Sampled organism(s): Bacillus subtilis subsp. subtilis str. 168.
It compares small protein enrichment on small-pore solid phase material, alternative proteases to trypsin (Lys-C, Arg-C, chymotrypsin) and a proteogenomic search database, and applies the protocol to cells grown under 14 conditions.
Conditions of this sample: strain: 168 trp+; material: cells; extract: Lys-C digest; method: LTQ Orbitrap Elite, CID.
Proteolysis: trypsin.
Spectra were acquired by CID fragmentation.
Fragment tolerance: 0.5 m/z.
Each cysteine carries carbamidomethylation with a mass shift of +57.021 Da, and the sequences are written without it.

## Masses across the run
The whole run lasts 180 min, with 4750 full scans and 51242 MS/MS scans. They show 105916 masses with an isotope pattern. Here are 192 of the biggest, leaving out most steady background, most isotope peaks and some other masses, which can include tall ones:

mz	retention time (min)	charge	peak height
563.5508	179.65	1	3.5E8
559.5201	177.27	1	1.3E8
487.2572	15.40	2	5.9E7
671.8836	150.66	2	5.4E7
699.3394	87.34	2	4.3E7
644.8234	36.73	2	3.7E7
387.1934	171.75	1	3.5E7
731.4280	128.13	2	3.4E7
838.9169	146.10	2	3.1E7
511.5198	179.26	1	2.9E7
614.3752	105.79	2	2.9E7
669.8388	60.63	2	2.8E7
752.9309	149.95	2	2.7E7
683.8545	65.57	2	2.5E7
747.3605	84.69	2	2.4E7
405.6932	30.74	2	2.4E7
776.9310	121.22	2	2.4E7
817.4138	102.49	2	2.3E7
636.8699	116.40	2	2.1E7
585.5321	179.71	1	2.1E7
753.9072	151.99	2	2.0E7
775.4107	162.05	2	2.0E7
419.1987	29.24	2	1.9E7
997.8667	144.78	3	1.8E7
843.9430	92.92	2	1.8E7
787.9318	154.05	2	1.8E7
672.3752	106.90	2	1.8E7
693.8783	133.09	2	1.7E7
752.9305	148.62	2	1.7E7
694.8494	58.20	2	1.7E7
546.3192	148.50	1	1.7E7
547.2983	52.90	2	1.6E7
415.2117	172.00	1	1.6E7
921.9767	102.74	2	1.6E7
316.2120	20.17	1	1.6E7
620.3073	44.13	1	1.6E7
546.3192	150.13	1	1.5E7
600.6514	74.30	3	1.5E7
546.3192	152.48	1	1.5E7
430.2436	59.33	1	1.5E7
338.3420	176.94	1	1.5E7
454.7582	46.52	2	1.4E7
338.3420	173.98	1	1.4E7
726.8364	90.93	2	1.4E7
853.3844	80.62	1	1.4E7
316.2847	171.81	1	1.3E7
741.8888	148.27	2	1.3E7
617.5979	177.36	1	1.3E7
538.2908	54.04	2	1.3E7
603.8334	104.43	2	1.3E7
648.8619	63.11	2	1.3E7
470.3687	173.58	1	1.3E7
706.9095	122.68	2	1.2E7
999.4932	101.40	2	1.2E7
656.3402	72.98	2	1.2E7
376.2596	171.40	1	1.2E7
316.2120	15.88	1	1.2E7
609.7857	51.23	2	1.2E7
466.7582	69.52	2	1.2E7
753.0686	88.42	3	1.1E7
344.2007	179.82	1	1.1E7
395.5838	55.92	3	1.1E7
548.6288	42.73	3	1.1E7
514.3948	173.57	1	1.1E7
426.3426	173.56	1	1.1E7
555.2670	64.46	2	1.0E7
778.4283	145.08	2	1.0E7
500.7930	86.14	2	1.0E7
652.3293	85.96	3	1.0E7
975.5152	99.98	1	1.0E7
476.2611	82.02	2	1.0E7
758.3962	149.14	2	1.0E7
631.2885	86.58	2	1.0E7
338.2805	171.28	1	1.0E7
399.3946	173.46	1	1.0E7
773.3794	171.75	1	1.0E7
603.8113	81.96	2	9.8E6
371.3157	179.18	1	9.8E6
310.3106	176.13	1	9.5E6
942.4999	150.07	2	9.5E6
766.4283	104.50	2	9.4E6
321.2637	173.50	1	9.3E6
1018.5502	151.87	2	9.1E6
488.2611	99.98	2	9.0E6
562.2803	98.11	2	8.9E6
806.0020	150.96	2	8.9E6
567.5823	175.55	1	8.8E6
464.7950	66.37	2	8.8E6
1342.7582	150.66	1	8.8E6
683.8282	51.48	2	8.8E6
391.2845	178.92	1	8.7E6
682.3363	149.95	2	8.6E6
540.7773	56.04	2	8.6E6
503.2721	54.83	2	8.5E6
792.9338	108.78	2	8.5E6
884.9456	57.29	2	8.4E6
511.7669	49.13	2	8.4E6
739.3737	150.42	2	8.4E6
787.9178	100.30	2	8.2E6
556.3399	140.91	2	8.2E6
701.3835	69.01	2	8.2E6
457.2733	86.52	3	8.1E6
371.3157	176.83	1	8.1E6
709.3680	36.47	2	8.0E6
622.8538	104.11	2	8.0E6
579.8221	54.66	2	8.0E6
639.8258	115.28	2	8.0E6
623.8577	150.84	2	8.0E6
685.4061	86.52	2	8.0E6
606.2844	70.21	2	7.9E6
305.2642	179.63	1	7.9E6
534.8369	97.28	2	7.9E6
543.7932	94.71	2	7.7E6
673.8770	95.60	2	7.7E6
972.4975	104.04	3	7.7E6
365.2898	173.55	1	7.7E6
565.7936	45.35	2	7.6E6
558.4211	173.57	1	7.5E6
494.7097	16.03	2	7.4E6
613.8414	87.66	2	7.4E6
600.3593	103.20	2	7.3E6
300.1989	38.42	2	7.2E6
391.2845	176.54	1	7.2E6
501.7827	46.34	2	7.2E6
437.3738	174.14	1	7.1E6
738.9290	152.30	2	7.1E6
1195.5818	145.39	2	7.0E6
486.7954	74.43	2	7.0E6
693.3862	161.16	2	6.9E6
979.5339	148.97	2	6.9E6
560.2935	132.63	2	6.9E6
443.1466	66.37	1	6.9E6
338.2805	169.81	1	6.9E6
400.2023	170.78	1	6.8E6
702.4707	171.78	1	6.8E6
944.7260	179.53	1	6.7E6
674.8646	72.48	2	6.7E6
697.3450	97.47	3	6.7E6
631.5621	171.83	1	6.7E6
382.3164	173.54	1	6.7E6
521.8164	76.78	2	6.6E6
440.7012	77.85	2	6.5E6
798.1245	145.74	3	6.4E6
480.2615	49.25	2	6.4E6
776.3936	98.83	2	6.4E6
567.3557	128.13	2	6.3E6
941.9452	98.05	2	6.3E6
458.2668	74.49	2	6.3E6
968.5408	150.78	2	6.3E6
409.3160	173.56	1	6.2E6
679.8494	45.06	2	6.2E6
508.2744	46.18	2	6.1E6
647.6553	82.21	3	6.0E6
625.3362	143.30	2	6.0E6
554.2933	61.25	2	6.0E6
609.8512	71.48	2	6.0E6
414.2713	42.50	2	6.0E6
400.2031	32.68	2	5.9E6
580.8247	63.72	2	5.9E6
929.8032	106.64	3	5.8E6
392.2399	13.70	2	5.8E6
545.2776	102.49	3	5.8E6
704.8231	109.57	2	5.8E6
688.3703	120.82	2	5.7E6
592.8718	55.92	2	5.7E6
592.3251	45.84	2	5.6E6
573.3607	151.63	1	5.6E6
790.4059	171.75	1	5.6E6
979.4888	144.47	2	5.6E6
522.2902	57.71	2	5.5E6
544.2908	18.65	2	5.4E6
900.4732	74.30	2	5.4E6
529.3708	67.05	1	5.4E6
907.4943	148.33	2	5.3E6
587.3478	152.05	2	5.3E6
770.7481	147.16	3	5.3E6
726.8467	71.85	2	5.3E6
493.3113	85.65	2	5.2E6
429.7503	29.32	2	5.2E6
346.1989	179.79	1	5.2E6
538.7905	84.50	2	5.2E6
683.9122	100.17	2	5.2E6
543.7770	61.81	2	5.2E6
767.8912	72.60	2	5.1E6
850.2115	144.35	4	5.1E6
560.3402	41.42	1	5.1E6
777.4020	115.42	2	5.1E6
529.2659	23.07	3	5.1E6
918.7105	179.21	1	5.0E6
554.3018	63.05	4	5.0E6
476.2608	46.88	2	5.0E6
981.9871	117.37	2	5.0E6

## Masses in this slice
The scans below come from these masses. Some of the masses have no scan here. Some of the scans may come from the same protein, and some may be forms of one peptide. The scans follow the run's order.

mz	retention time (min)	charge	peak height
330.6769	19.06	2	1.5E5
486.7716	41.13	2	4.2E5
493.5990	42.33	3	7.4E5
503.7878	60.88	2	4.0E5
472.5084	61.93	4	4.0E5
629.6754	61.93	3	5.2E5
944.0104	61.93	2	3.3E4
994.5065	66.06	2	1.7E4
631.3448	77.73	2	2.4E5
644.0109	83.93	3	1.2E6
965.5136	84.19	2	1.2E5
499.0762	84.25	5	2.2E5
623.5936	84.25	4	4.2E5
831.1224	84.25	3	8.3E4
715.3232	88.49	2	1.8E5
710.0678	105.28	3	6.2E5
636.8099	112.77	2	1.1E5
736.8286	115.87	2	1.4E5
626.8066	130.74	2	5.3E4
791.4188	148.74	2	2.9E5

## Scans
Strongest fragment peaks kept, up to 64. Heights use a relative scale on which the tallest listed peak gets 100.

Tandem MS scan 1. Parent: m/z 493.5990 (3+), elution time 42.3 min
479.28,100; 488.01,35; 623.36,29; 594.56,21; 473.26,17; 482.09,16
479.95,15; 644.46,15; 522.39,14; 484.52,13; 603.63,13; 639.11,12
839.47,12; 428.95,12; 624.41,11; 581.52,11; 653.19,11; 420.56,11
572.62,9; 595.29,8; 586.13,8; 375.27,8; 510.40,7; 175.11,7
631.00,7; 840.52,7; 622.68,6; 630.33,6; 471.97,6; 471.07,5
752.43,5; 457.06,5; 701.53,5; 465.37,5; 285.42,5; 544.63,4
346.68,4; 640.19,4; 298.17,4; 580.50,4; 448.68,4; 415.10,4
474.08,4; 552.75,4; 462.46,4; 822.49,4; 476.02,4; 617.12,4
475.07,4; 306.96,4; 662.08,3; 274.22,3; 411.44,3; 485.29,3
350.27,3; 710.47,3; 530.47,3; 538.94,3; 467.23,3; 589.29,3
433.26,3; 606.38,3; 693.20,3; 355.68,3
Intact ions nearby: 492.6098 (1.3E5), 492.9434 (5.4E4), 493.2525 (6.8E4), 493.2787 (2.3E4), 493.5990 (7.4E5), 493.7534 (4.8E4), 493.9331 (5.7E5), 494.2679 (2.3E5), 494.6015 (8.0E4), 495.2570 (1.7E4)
Proposed sequence: no reliable match

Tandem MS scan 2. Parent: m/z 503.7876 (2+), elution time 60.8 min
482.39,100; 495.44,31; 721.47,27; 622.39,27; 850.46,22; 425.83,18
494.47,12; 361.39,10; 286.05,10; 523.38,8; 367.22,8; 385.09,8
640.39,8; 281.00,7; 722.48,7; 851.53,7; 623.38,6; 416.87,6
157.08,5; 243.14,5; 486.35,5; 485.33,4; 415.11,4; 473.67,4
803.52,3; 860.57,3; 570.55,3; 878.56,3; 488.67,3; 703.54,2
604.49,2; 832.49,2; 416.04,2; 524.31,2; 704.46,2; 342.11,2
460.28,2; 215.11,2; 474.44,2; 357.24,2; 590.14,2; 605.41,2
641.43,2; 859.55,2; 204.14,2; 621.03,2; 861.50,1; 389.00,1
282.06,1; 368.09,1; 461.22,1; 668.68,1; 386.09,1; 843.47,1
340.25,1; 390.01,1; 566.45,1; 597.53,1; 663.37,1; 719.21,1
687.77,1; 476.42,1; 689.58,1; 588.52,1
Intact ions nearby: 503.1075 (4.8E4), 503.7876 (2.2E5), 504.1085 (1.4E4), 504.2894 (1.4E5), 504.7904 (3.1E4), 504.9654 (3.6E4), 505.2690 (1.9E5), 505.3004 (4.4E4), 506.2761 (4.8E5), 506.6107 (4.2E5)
Proposed sequence: [Carbamyl]-IEVVRYGK (very likely)
Protein: Large ribosomal subunit protein bL19 (rplS, O31742)
Peak annotations: {"b1": 157.08, "b2": 286.05, "y6 2+": 361.39, "y3 or b3-H2O": 367.22, "b3": 385.09, "b3 M+1": 386.09, "y7 2+": 425.83, "y4": 523.38, "y4 M+1": 524.31, "y5": 622.39, "b5": 640.39, "b5 M+1": 641.43, "y6-H2O": 703.54, "y6": 721.47, "y6 M+1": 722.48, "b6": 803.52, "y7": 850.46, "y7 M+1": 851.53, "b7": 860.57, "b7 M+1": 861.50}

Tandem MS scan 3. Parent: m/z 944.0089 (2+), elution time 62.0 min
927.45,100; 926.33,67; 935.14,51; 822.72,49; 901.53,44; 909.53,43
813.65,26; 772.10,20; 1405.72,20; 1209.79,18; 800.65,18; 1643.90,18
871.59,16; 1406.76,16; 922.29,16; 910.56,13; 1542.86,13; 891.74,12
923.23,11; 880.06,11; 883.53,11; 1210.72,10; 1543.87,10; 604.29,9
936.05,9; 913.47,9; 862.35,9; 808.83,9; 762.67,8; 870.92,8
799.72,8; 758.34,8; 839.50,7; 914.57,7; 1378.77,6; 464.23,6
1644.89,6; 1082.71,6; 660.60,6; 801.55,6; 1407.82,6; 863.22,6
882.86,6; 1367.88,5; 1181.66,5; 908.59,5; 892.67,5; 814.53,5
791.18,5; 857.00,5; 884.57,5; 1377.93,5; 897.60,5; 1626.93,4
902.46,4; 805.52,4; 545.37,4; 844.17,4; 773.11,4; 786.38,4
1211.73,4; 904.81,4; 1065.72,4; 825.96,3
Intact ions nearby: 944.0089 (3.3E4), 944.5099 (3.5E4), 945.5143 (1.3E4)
Proposed sequence: ISYGVGVERTFPVHTPK (near certain)
Protein: Large ribosomal subunit protein bL19 (rplS, O31742)
Peak annotations: {"y14 2+": 762.67, "b14 2+": 772.10, "b8": 805.52, "b15 2+": 822.72, "y15 2+": 844.17, "y8-H2O": 908.59, "y8-NH3": 909.53, "y8-NH3 M+1": 910.56, "y8": 926.33, "parent-H2O 2+": 935.14, "y9-NH3": 1065.72, "y9": 1082.71, "a11": 1181.66, "b11": 1209.79, "b11 M+1": 1210.72, "y12": 1367.88, "b13": 1405.72, "b13 M+1": 1406.76, "b14": 1542.86, "b14 M+1": 1543.87, "b15-NH3": 1626.93, "b15": 1643.90, "b15 M+1": 1644.89}

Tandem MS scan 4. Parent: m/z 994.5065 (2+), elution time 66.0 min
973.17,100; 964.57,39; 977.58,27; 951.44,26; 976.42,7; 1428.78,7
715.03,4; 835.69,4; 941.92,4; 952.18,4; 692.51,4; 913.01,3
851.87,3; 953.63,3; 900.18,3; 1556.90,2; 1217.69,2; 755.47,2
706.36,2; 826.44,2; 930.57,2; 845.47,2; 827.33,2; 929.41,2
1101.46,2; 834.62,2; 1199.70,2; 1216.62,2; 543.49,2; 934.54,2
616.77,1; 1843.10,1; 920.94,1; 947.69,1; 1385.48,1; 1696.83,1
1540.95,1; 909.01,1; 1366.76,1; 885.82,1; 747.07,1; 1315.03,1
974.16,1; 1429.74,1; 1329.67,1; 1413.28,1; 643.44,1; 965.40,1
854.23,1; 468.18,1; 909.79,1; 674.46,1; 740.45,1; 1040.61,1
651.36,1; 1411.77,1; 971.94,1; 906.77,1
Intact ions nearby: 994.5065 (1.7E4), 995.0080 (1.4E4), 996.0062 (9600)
Proposed sequence: unknown

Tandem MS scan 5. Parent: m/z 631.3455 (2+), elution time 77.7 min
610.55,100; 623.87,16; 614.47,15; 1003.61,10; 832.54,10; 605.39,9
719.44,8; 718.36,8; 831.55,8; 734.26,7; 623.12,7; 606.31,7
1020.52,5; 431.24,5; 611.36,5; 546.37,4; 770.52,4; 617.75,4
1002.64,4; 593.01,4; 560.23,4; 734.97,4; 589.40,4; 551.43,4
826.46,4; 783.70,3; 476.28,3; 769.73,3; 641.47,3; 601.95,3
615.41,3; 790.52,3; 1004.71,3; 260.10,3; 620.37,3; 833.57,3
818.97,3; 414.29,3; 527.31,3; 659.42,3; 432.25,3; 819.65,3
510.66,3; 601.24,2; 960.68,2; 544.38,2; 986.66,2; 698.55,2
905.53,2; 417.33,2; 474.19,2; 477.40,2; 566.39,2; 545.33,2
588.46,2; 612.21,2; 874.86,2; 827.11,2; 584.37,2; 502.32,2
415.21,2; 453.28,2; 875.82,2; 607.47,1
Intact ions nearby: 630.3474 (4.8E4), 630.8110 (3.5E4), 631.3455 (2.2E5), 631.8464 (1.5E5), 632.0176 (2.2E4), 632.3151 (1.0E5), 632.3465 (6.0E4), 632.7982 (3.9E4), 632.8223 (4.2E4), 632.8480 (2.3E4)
Proposed sequence: MQK[Carbamyl]LIEDITK (long shot); or [Carbamyl]-MQKLIEDITK (long shot)
Protein: Large ribosomal subunit protein bL19 (rplS, O31742), if the peptide is right
Peak annotations (best match): {"b2": 260.10, "b3-NH3": 414.29, "b3": 431.24, "y4": 476.28, "b4-NH3": 527.31, "b4": 544.38, "y5": 605.39, "y6": 718.36, "y7": 831.55, "y8": 1002.64}

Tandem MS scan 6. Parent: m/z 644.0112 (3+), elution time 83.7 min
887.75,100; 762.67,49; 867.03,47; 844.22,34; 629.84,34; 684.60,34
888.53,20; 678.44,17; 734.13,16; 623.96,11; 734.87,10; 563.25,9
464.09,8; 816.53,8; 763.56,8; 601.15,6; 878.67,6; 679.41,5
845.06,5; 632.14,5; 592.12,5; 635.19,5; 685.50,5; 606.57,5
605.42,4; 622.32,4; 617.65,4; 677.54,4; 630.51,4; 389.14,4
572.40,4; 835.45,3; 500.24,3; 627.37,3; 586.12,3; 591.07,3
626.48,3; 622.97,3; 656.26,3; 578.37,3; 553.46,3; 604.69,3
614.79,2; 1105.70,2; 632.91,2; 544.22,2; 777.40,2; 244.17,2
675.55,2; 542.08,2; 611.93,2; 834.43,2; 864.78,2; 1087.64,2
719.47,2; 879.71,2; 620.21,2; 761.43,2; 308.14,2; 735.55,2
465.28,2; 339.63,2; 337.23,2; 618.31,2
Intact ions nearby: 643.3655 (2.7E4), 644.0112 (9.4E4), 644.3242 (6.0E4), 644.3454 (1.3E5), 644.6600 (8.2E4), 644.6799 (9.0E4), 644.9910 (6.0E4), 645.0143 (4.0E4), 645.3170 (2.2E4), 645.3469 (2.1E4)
Proposed sequence: [Carbamyl]-ISYGVGVERTFPVHTPK (very likely)
Protein: Large ribosomal subunit protein bL19 (rplS, O31742)
Peak annotations: {"b3-H2O": 389.14, "b4 or y8 2+": 464.09, "b10 2+": 553.46, "y10 2+": 606.57, "y6": 678.44, "y6 M+1": 679.41, "y12 2+": 684.60, "y13 2+": 734.13, "y14 2+": 762.67, "y15 2+ or b15 2+": 844.22, "y16 2+": 887.75, "b10": 1105.70}

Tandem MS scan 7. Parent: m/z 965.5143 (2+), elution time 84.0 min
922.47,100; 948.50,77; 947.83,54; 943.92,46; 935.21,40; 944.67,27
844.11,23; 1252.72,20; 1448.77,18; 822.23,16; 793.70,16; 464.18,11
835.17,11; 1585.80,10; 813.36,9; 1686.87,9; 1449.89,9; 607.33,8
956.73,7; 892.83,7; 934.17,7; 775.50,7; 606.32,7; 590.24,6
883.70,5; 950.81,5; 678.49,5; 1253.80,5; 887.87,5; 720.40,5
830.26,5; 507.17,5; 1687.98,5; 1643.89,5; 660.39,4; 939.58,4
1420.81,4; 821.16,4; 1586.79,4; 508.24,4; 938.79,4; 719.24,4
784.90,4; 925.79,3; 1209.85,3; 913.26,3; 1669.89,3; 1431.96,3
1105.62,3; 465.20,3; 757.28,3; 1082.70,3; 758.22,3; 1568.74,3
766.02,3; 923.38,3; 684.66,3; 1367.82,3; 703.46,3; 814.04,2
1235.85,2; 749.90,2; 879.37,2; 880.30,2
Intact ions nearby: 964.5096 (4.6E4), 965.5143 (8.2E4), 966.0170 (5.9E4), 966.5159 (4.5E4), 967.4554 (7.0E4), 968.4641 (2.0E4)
The same neutral mass as scan 6, in a different charge state and at about the same time. Shared peaks include that scan's b10, y6 and y10 2+.
Proposed sequence: [Carbamyl]-ISYGVGVERTFPVHTPK (very likely)
Protein: Large ribosomal subunit protein bL19 (rplS, O31742)
Peak annotations: {"b4": 464.18, "y10 2+": 606.32, "y6-H2O": 660.39, "y6": 678.49, "b7": 719.24, "b14 2+": 793.70, "y15-H2O 2+ or b15-H2O 2+": 835.17, "y15 2+ or b15 2+": 844.11, "y9": 1082.70, "b10": 1105.62, "b11": 1252.72, "b11 M+1": 1253.80, "y12": 1367.82, "a13": 1420.81, "b13": 1448.77, "b13 M+1": 1449.89, "b14-NH3": 1568.74, "b14": 1585.80, "b14 M+1": 1586.79, "y15 or b15": 1686.87}

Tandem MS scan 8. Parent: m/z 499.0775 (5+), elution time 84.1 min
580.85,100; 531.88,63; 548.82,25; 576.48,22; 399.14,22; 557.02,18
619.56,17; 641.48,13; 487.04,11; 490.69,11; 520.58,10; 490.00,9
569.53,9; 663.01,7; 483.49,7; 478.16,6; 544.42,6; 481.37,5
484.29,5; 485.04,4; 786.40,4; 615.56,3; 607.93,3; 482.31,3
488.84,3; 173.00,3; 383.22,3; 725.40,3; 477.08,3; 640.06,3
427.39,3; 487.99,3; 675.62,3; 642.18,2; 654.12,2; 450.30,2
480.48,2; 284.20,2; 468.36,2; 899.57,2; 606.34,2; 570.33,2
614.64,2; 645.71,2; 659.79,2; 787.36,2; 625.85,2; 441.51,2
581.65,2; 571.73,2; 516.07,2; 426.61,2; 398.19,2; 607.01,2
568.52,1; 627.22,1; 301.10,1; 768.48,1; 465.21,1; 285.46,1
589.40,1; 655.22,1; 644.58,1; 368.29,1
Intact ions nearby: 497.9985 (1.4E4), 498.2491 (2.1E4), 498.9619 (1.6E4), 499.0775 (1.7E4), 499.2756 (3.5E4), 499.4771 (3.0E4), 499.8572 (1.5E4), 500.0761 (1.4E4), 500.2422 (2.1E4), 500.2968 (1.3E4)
Proposed sequence: [Carbamyl]-EQLRTDLPAFRPGDTLRVHVK (very likely)
Protein: Large ribosomal subunit protein bL19 (rplS, O31742)
Peak annotations: {"b1": 173.00, "y3": 383.22, "b7 2+": 450.30, "b12 3+ or b8-H2O 2+": 490.00, "y14 3+": 531.88, "y15 3+": 569.53, "b15 3+": 580.85, "y17 3+": 641.48, "b6": 786.40, "b6 M+1": 787.36, "b7": 899.57}

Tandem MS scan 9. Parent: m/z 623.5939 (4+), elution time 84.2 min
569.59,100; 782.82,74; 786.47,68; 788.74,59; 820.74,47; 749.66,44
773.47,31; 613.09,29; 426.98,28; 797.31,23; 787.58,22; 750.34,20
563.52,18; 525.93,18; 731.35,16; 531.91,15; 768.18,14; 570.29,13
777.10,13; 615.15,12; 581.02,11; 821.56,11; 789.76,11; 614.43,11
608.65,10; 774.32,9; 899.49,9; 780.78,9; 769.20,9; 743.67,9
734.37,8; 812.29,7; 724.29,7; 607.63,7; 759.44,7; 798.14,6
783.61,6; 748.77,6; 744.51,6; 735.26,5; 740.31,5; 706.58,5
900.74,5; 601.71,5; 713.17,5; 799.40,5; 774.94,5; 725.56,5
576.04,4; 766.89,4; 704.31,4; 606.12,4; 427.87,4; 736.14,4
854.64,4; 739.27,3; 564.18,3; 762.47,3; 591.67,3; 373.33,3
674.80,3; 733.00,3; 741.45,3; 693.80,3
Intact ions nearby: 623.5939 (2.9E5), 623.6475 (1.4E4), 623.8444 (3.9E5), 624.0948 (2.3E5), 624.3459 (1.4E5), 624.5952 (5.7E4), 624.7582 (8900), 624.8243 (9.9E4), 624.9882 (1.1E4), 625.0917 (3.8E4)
Same neutral mass as scan 8, at another charge and at about the same time. Recurring here: that scan's b6, b7, y14 3+ and y15 3+.
Proposed sequence: [Carbamyl]-EQLRTDLPAFRPGDTLRVHVK (likely)
Protein: Large ribosomal subunit protein bL19 (rplS, O31742), if the peptide is right
Peak annotations: {"y7 2+ or y11 3+": 426.98, "y14 3+": 531.91, "y15 3+": 569.59, "b4": 570.29, "y19 3+": 731.35, "b19 3+": 749.66, "b20 3+": 782.82, "b6": 786.47, "b6 M+1": 787.58, "y14 2+": 797.31, "b14 2+": 820.74, "b7": 899.49}

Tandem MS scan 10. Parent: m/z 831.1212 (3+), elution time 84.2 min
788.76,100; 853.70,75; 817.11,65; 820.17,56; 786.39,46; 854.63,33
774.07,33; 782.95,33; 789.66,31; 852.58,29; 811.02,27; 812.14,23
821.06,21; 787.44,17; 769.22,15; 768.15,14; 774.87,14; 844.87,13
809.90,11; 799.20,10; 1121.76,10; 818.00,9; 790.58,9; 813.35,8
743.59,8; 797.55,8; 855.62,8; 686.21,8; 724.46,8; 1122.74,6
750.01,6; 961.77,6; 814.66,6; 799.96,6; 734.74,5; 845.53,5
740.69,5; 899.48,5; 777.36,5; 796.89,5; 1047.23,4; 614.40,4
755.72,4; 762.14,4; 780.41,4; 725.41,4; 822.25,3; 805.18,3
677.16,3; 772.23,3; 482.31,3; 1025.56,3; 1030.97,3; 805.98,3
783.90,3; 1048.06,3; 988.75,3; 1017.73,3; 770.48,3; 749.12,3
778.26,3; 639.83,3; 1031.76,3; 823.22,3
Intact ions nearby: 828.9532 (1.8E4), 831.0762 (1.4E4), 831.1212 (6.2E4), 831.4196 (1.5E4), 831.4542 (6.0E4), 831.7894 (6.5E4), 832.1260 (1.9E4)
Proposed sequence: [Carbamyl]-EQLRTDLPAFRPGDTLRVHVK (long shot)
Protein: Large ribosomal subunit protein bL19 (rplS, O31742), if the peptide is right
Peak annotations: {"y4": 482.31, "y20 3+": 774.07, "b6": 786.39, "b6 M+1": 787.44, "b14 2+": 820.17, "y7": 852.58, "y15 2+": 853.70, "b7": 899.48, "y17 2+": 961.77, "y10": 1121.76, "y10 M+1": 1122.74}

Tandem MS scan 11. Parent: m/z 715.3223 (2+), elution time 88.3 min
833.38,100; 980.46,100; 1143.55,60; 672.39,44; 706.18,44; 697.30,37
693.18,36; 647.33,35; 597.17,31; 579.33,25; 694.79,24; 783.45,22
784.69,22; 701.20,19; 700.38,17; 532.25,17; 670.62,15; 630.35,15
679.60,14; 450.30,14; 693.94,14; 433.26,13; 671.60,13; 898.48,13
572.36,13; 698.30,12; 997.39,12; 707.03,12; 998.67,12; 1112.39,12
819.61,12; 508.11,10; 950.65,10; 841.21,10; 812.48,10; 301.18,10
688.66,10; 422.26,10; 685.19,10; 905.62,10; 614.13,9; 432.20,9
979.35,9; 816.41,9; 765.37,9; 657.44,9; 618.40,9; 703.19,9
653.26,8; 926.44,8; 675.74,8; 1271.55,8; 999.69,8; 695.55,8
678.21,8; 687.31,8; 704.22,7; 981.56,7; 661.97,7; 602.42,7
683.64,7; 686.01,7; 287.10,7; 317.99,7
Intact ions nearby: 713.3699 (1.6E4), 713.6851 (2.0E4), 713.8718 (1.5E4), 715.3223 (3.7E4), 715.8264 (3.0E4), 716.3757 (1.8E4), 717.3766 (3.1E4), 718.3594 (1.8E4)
Proposed sequence: ASGAYFWDVDGNK (near certain)
Protein: Glutamate-1-semialdehyde 2,1-aminomutase 2 (gsaB, P71084)
Peak annotations: {"b4": 287.10, "y3-NH3": 301.18, "a5": 422.26, "b5-H2O": 432.20, "y4": 433.26, "b5": 450.30, "y5": 532.25, "y9 2+": 572.36, "b6-H2O": 579.33, "b6": 597.17, "y6-NH3": 630.35, "y6": 647.33, "parent-H2O 2+": 706.18, "b7-H2O": 765.37, "b7": 783.45, "y7-NH3": 816.41, "y7": 833.38, "b8": 898.48, "y8": 980.46, "y8 M+1": 981.56, "b9": 997.39, "b10": 1112.39, "y9": 1143.55, "y11": 1271.55}

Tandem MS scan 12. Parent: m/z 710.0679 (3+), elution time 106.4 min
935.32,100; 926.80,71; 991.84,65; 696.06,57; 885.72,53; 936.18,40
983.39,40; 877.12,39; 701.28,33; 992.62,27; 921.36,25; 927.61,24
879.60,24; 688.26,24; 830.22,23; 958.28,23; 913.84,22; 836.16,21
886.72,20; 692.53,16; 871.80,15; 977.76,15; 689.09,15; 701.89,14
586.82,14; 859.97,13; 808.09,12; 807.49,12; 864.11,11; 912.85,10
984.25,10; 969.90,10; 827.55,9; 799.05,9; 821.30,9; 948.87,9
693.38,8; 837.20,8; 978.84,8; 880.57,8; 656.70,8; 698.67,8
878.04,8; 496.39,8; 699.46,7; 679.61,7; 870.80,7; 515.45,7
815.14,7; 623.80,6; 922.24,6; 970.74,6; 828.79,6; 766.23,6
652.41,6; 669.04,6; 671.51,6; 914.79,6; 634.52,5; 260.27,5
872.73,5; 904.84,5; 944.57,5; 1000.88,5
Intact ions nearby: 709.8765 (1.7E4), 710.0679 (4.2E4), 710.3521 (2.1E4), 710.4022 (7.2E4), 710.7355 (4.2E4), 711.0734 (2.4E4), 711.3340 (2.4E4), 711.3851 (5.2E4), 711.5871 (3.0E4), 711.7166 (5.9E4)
Proposed sequence: [Carbamyl]-VVEGNRERIQIFEGVVIK (very likely)
Protein: Large ribosomal subunit protein bL19 (rplS, O31742)
Peak annotations: {"y2": 260.27, "y5": 515.45, "y15 3+": 586.82, "b13 2+": 807.49, "b14 2+": 836.16, "y15 2+": 879.60, "b15 2+": 885.72, "b16 2+": 935.32, "b8": 983.39, "b8 M+1": 984.25, "b17 2+": 991.84}

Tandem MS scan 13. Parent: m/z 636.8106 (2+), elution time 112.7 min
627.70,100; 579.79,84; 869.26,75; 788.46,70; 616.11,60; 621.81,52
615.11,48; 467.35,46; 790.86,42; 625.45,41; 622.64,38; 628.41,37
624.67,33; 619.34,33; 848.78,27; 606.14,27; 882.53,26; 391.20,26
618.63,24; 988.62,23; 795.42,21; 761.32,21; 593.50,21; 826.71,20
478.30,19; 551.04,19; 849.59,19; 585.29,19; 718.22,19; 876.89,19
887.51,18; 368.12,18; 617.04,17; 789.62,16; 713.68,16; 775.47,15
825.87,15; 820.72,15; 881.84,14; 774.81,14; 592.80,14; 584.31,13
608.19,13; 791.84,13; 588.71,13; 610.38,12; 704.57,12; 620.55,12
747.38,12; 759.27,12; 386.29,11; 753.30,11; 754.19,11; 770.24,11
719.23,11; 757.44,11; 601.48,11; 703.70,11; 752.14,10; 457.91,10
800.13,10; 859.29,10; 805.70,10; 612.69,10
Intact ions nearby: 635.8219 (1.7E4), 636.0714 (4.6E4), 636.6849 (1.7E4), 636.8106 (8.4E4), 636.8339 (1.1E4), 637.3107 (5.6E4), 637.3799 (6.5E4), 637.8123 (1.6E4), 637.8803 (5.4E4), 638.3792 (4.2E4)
Proposed sequence: [Carbamyl]-GALTVYFSDEK (likely)
Protein: Glutamate-1-semialdehyde 2,1-aminomutase 2 (gsaB, P71084), if the peptide is right
Peak annotations: {"b4": 386.29, "y3": 391.20, "b5-H2O": 467.35, "y4": 478.30, "y5": 625.45, "parent-H2O 2+": 627.70, "y6": 788.46, "y6 M+1": 789.62, "b7": 795.42, "b8": 882.53, "y7": 887.51, "y8": 988.62}

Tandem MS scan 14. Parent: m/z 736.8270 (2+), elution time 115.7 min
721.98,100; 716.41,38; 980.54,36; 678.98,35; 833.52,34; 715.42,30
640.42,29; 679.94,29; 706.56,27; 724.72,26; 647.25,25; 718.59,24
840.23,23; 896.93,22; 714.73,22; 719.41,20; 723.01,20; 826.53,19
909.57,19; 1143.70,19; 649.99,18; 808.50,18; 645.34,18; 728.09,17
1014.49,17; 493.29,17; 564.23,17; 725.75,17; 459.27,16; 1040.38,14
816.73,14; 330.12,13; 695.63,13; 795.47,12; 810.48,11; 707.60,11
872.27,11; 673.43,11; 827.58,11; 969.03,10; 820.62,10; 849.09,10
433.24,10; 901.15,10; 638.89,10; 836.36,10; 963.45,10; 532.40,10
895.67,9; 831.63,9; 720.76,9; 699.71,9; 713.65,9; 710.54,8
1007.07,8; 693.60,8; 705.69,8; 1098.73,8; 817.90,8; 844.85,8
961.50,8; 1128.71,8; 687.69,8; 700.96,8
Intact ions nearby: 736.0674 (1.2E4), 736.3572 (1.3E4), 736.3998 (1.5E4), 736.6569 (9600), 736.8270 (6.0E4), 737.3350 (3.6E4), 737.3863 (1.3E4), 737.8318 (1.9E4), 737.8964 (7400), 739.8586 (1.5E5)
Relative to scan 11, this peptide measures about 43.01 Da heavier. The peaks in common include that scan's y4, y5, y7, y8 and y9. Moved by the same mass: that scan's b4 to 330.12, b5 to 493.29, b6 to 640.42, b7 to 826.53.
Proposed sequence: [Carbamyl]-ASGAYFWDVDGNK (very likely)
Protein: Glutamate-1-semialdehyde 2,1-aminomutase 2 (gsaB, P71084)
Peak annotations: {"b4": 330.12, "y4": 433.24, "b5": 493.29, "y5": 532.40, "b6": 640.42, "parent-H2O 2+": 728.09, "b7-H2O": 808.50, "b7": 826.53, "b7 M+1": 827.58, "y7": 833.52, "y8": 980.54, "y9": 1143.70}

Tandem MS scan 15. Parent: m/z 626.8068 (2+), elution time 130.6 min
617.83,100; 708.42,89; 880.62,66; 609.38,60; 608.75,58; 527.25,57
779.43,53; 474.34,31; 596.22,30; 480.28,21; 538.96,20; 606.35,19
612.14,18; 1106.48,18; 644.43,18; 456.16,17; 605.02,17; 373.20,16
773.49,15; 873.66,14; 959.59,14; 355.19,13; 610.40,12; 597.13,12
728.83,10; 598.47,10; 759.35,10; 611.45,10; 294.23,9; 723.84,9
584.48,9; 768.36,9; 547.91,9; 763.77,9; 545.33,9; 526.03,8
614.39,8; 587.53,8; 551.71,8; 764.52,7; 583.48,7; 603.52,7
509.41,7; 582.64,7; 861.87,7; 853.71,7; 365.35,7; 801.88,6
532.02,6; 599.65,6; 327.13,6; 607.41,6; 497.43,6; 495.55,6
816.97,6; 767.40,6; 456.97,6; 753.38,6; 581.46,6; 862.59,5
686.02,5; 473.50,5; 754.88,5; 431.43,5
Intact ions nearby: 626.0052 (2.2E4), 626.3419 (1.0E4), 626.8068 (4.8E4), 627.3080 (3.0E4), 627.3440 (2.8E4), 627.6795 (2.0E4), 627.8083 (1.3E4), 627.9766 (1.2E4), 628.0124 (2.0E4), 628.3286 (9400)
Proposed sequence: [Carbamyl]-DTLTAVEDAFK (very likely)
Protein: Glutamate-1-semialdehyde 2,1-aminomutase 2 (gsaB, P71084)
Peak annotations: {"y2": 294.23, "b3-H2O": 355.19, "y3": 365.35, "b3": 373.20, "b4": 474.34, "y4": 480.28, "y9 2+": 497.43, "b5-H2O": 527.25, "b5": 545.33, "y10 2+": 547.91, "y5": 609.38, "y5 M+1": 610.40, "parent-H2O 2+": 617.83, "b6": 644.43, "y6": 708.42, "b7": 773.49, "y7": 779.43, "y8-H2O": 862.59, "y8": 880.62, "b9": 959.59, "b10": 1106.48}

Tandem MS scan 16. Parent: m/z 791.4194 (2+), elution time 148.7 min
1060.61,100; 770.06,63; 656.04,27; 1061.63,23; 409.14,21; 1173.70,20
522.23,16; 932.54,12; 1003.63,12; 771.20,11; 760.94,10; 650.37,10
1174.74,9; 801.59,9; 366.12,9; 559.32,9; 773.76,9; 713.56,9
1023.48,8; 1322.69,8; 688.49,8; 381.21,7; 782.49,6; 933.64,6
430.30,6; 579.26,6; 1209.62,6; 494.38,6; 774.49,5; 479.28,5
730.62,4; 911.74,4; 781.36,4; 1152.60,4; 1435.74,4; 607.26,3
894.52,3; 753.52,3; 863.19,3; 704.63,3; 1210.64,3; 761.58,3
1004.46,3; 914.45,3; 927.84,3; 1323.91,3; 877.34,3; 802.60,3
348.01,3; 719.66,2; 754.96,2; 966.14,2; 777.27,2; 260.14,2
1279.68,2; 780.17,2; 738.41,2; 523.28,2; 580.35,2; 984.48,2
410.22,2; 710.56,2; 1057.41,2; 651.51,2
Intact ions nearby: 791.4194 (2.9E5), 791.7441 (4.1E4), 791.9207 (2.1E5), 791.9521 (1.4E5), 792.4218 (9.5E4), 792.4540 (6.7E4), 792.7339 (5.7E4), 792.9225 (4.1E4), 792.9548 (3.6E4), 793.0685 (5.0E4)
Proposed sequence: [Carbamyl]-LDHLGAMLEEGILK (very likely)
Protein: Glutamate-1-semialdehyde 2,1-aminomutase 2 (gsaB, P71084)
Peak annotations: {"y2": 260.14, "a3": 381.21, "b3": 409.14, "b3 M+1": 410.22, "y4": 430.30, "a4": 494.38, "b4": 522.23, "b4 M+1": 523.28, "y5": 559.32, "b5": 579.26, "b5 M+1": 580.35, "b6": 650.37, "b6 M+1": 651.51, "y12 2+": 656.04, "y6": 688.49, "y13 2+": 713.56, "b7": 781.36, "parent-H2O 2+": 782.49, "y7": 801.59, "y7 M+1": 802.60, "b8": 894.52, "y8-H2O": 914.45, "y8": 932.54, "y8 M+1": 933.64, "y9": 1003.63, "y9 M+1": 1004.46, "b9": 1023.48, "y10": 1060.61, "y10 M+1": 1061.63, "b10": 1152.60, "y11": 1173.70, "y11 M+1": 1174.74, "b11": 1209.62, "b11 M+1": 1210.64, "b12": 1322.69, "b13": 1435.74}

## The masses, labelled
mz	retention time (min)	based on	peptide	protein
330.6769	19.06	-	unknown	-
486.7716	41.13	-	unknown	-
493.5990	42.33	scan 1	unknown	-
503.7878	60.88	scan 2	[Carbamyl]-IEVVRYGK	rplS
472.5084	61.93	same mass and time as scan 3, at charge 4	ISYGVGVERTFPVHTPK	rplS
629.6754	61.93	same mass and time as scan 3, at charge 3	ISYGVGVERTFPVHTPK	rplS
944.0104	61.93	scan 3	ISYGVGVERTFPVHTPK	rplS
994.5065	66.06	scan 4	unknown	-
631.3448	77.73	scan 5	MQK[Carbamyl]LIEDITK (only a guess)	rplS, if the peptide is right
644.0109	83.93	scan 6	[Carbamyl]-ISYGVGVERTFPVHTPK	rplS
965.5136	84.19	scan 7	[Carbamyl]-ISYGVGVERTFPVHTPK	rplS
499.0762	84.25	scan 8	[Carbamyl]-EQLRTDLPAFRPGDTLRVHVK	rplS
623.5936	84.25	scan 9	[Carbamyl]-EQLRTDLPAFRPGDTLRVHVK (uncertain)	rplS, if the peptide is right
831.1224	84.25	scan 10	[Carbamyl]-EQLRTDLPAFRPGDTLRVHVK (only a guess)	rplS, if the peptide is right
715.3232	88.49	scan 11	ASGAYFWDVDGNK	gsaB
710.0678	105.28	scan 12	[Carbamyl]-VVEGNRERIQIFEGVVIK	rplS
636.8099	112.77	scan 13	[Carbamyl]-GALTVYFSDEK (uncertain)	gsaB, if the peptide is right
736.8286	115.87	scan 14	[Carbamyl]-ASGAYFWDVDGNK	gsaB
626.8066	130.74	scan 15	[Carbamyl]-DTLTAVEDAFK	gsaB
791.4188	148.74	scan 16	[Carbamyl]-LDHLGAMLEEGILK	gsaB

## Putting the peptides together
- Scans 2, 3, 6, 7, 8 and 12: 4 peptides of Large ribosomal subunit protein bL19 (rplS, O31742). These scans cover residues 11-49, 64-80 and 84-91 of its 115 residues. Scans 5, 9 and 10 may belong here too.
- Scans 11, 14, 15 and 16: 3 peptides of Glutamate-1-semialdehyde 2,1-aminomutase 2 (gsaB, P71084). These scans cover residues 41-53, 326-339 and 415-425 of its 429 residues. Scan 13 may belong here too.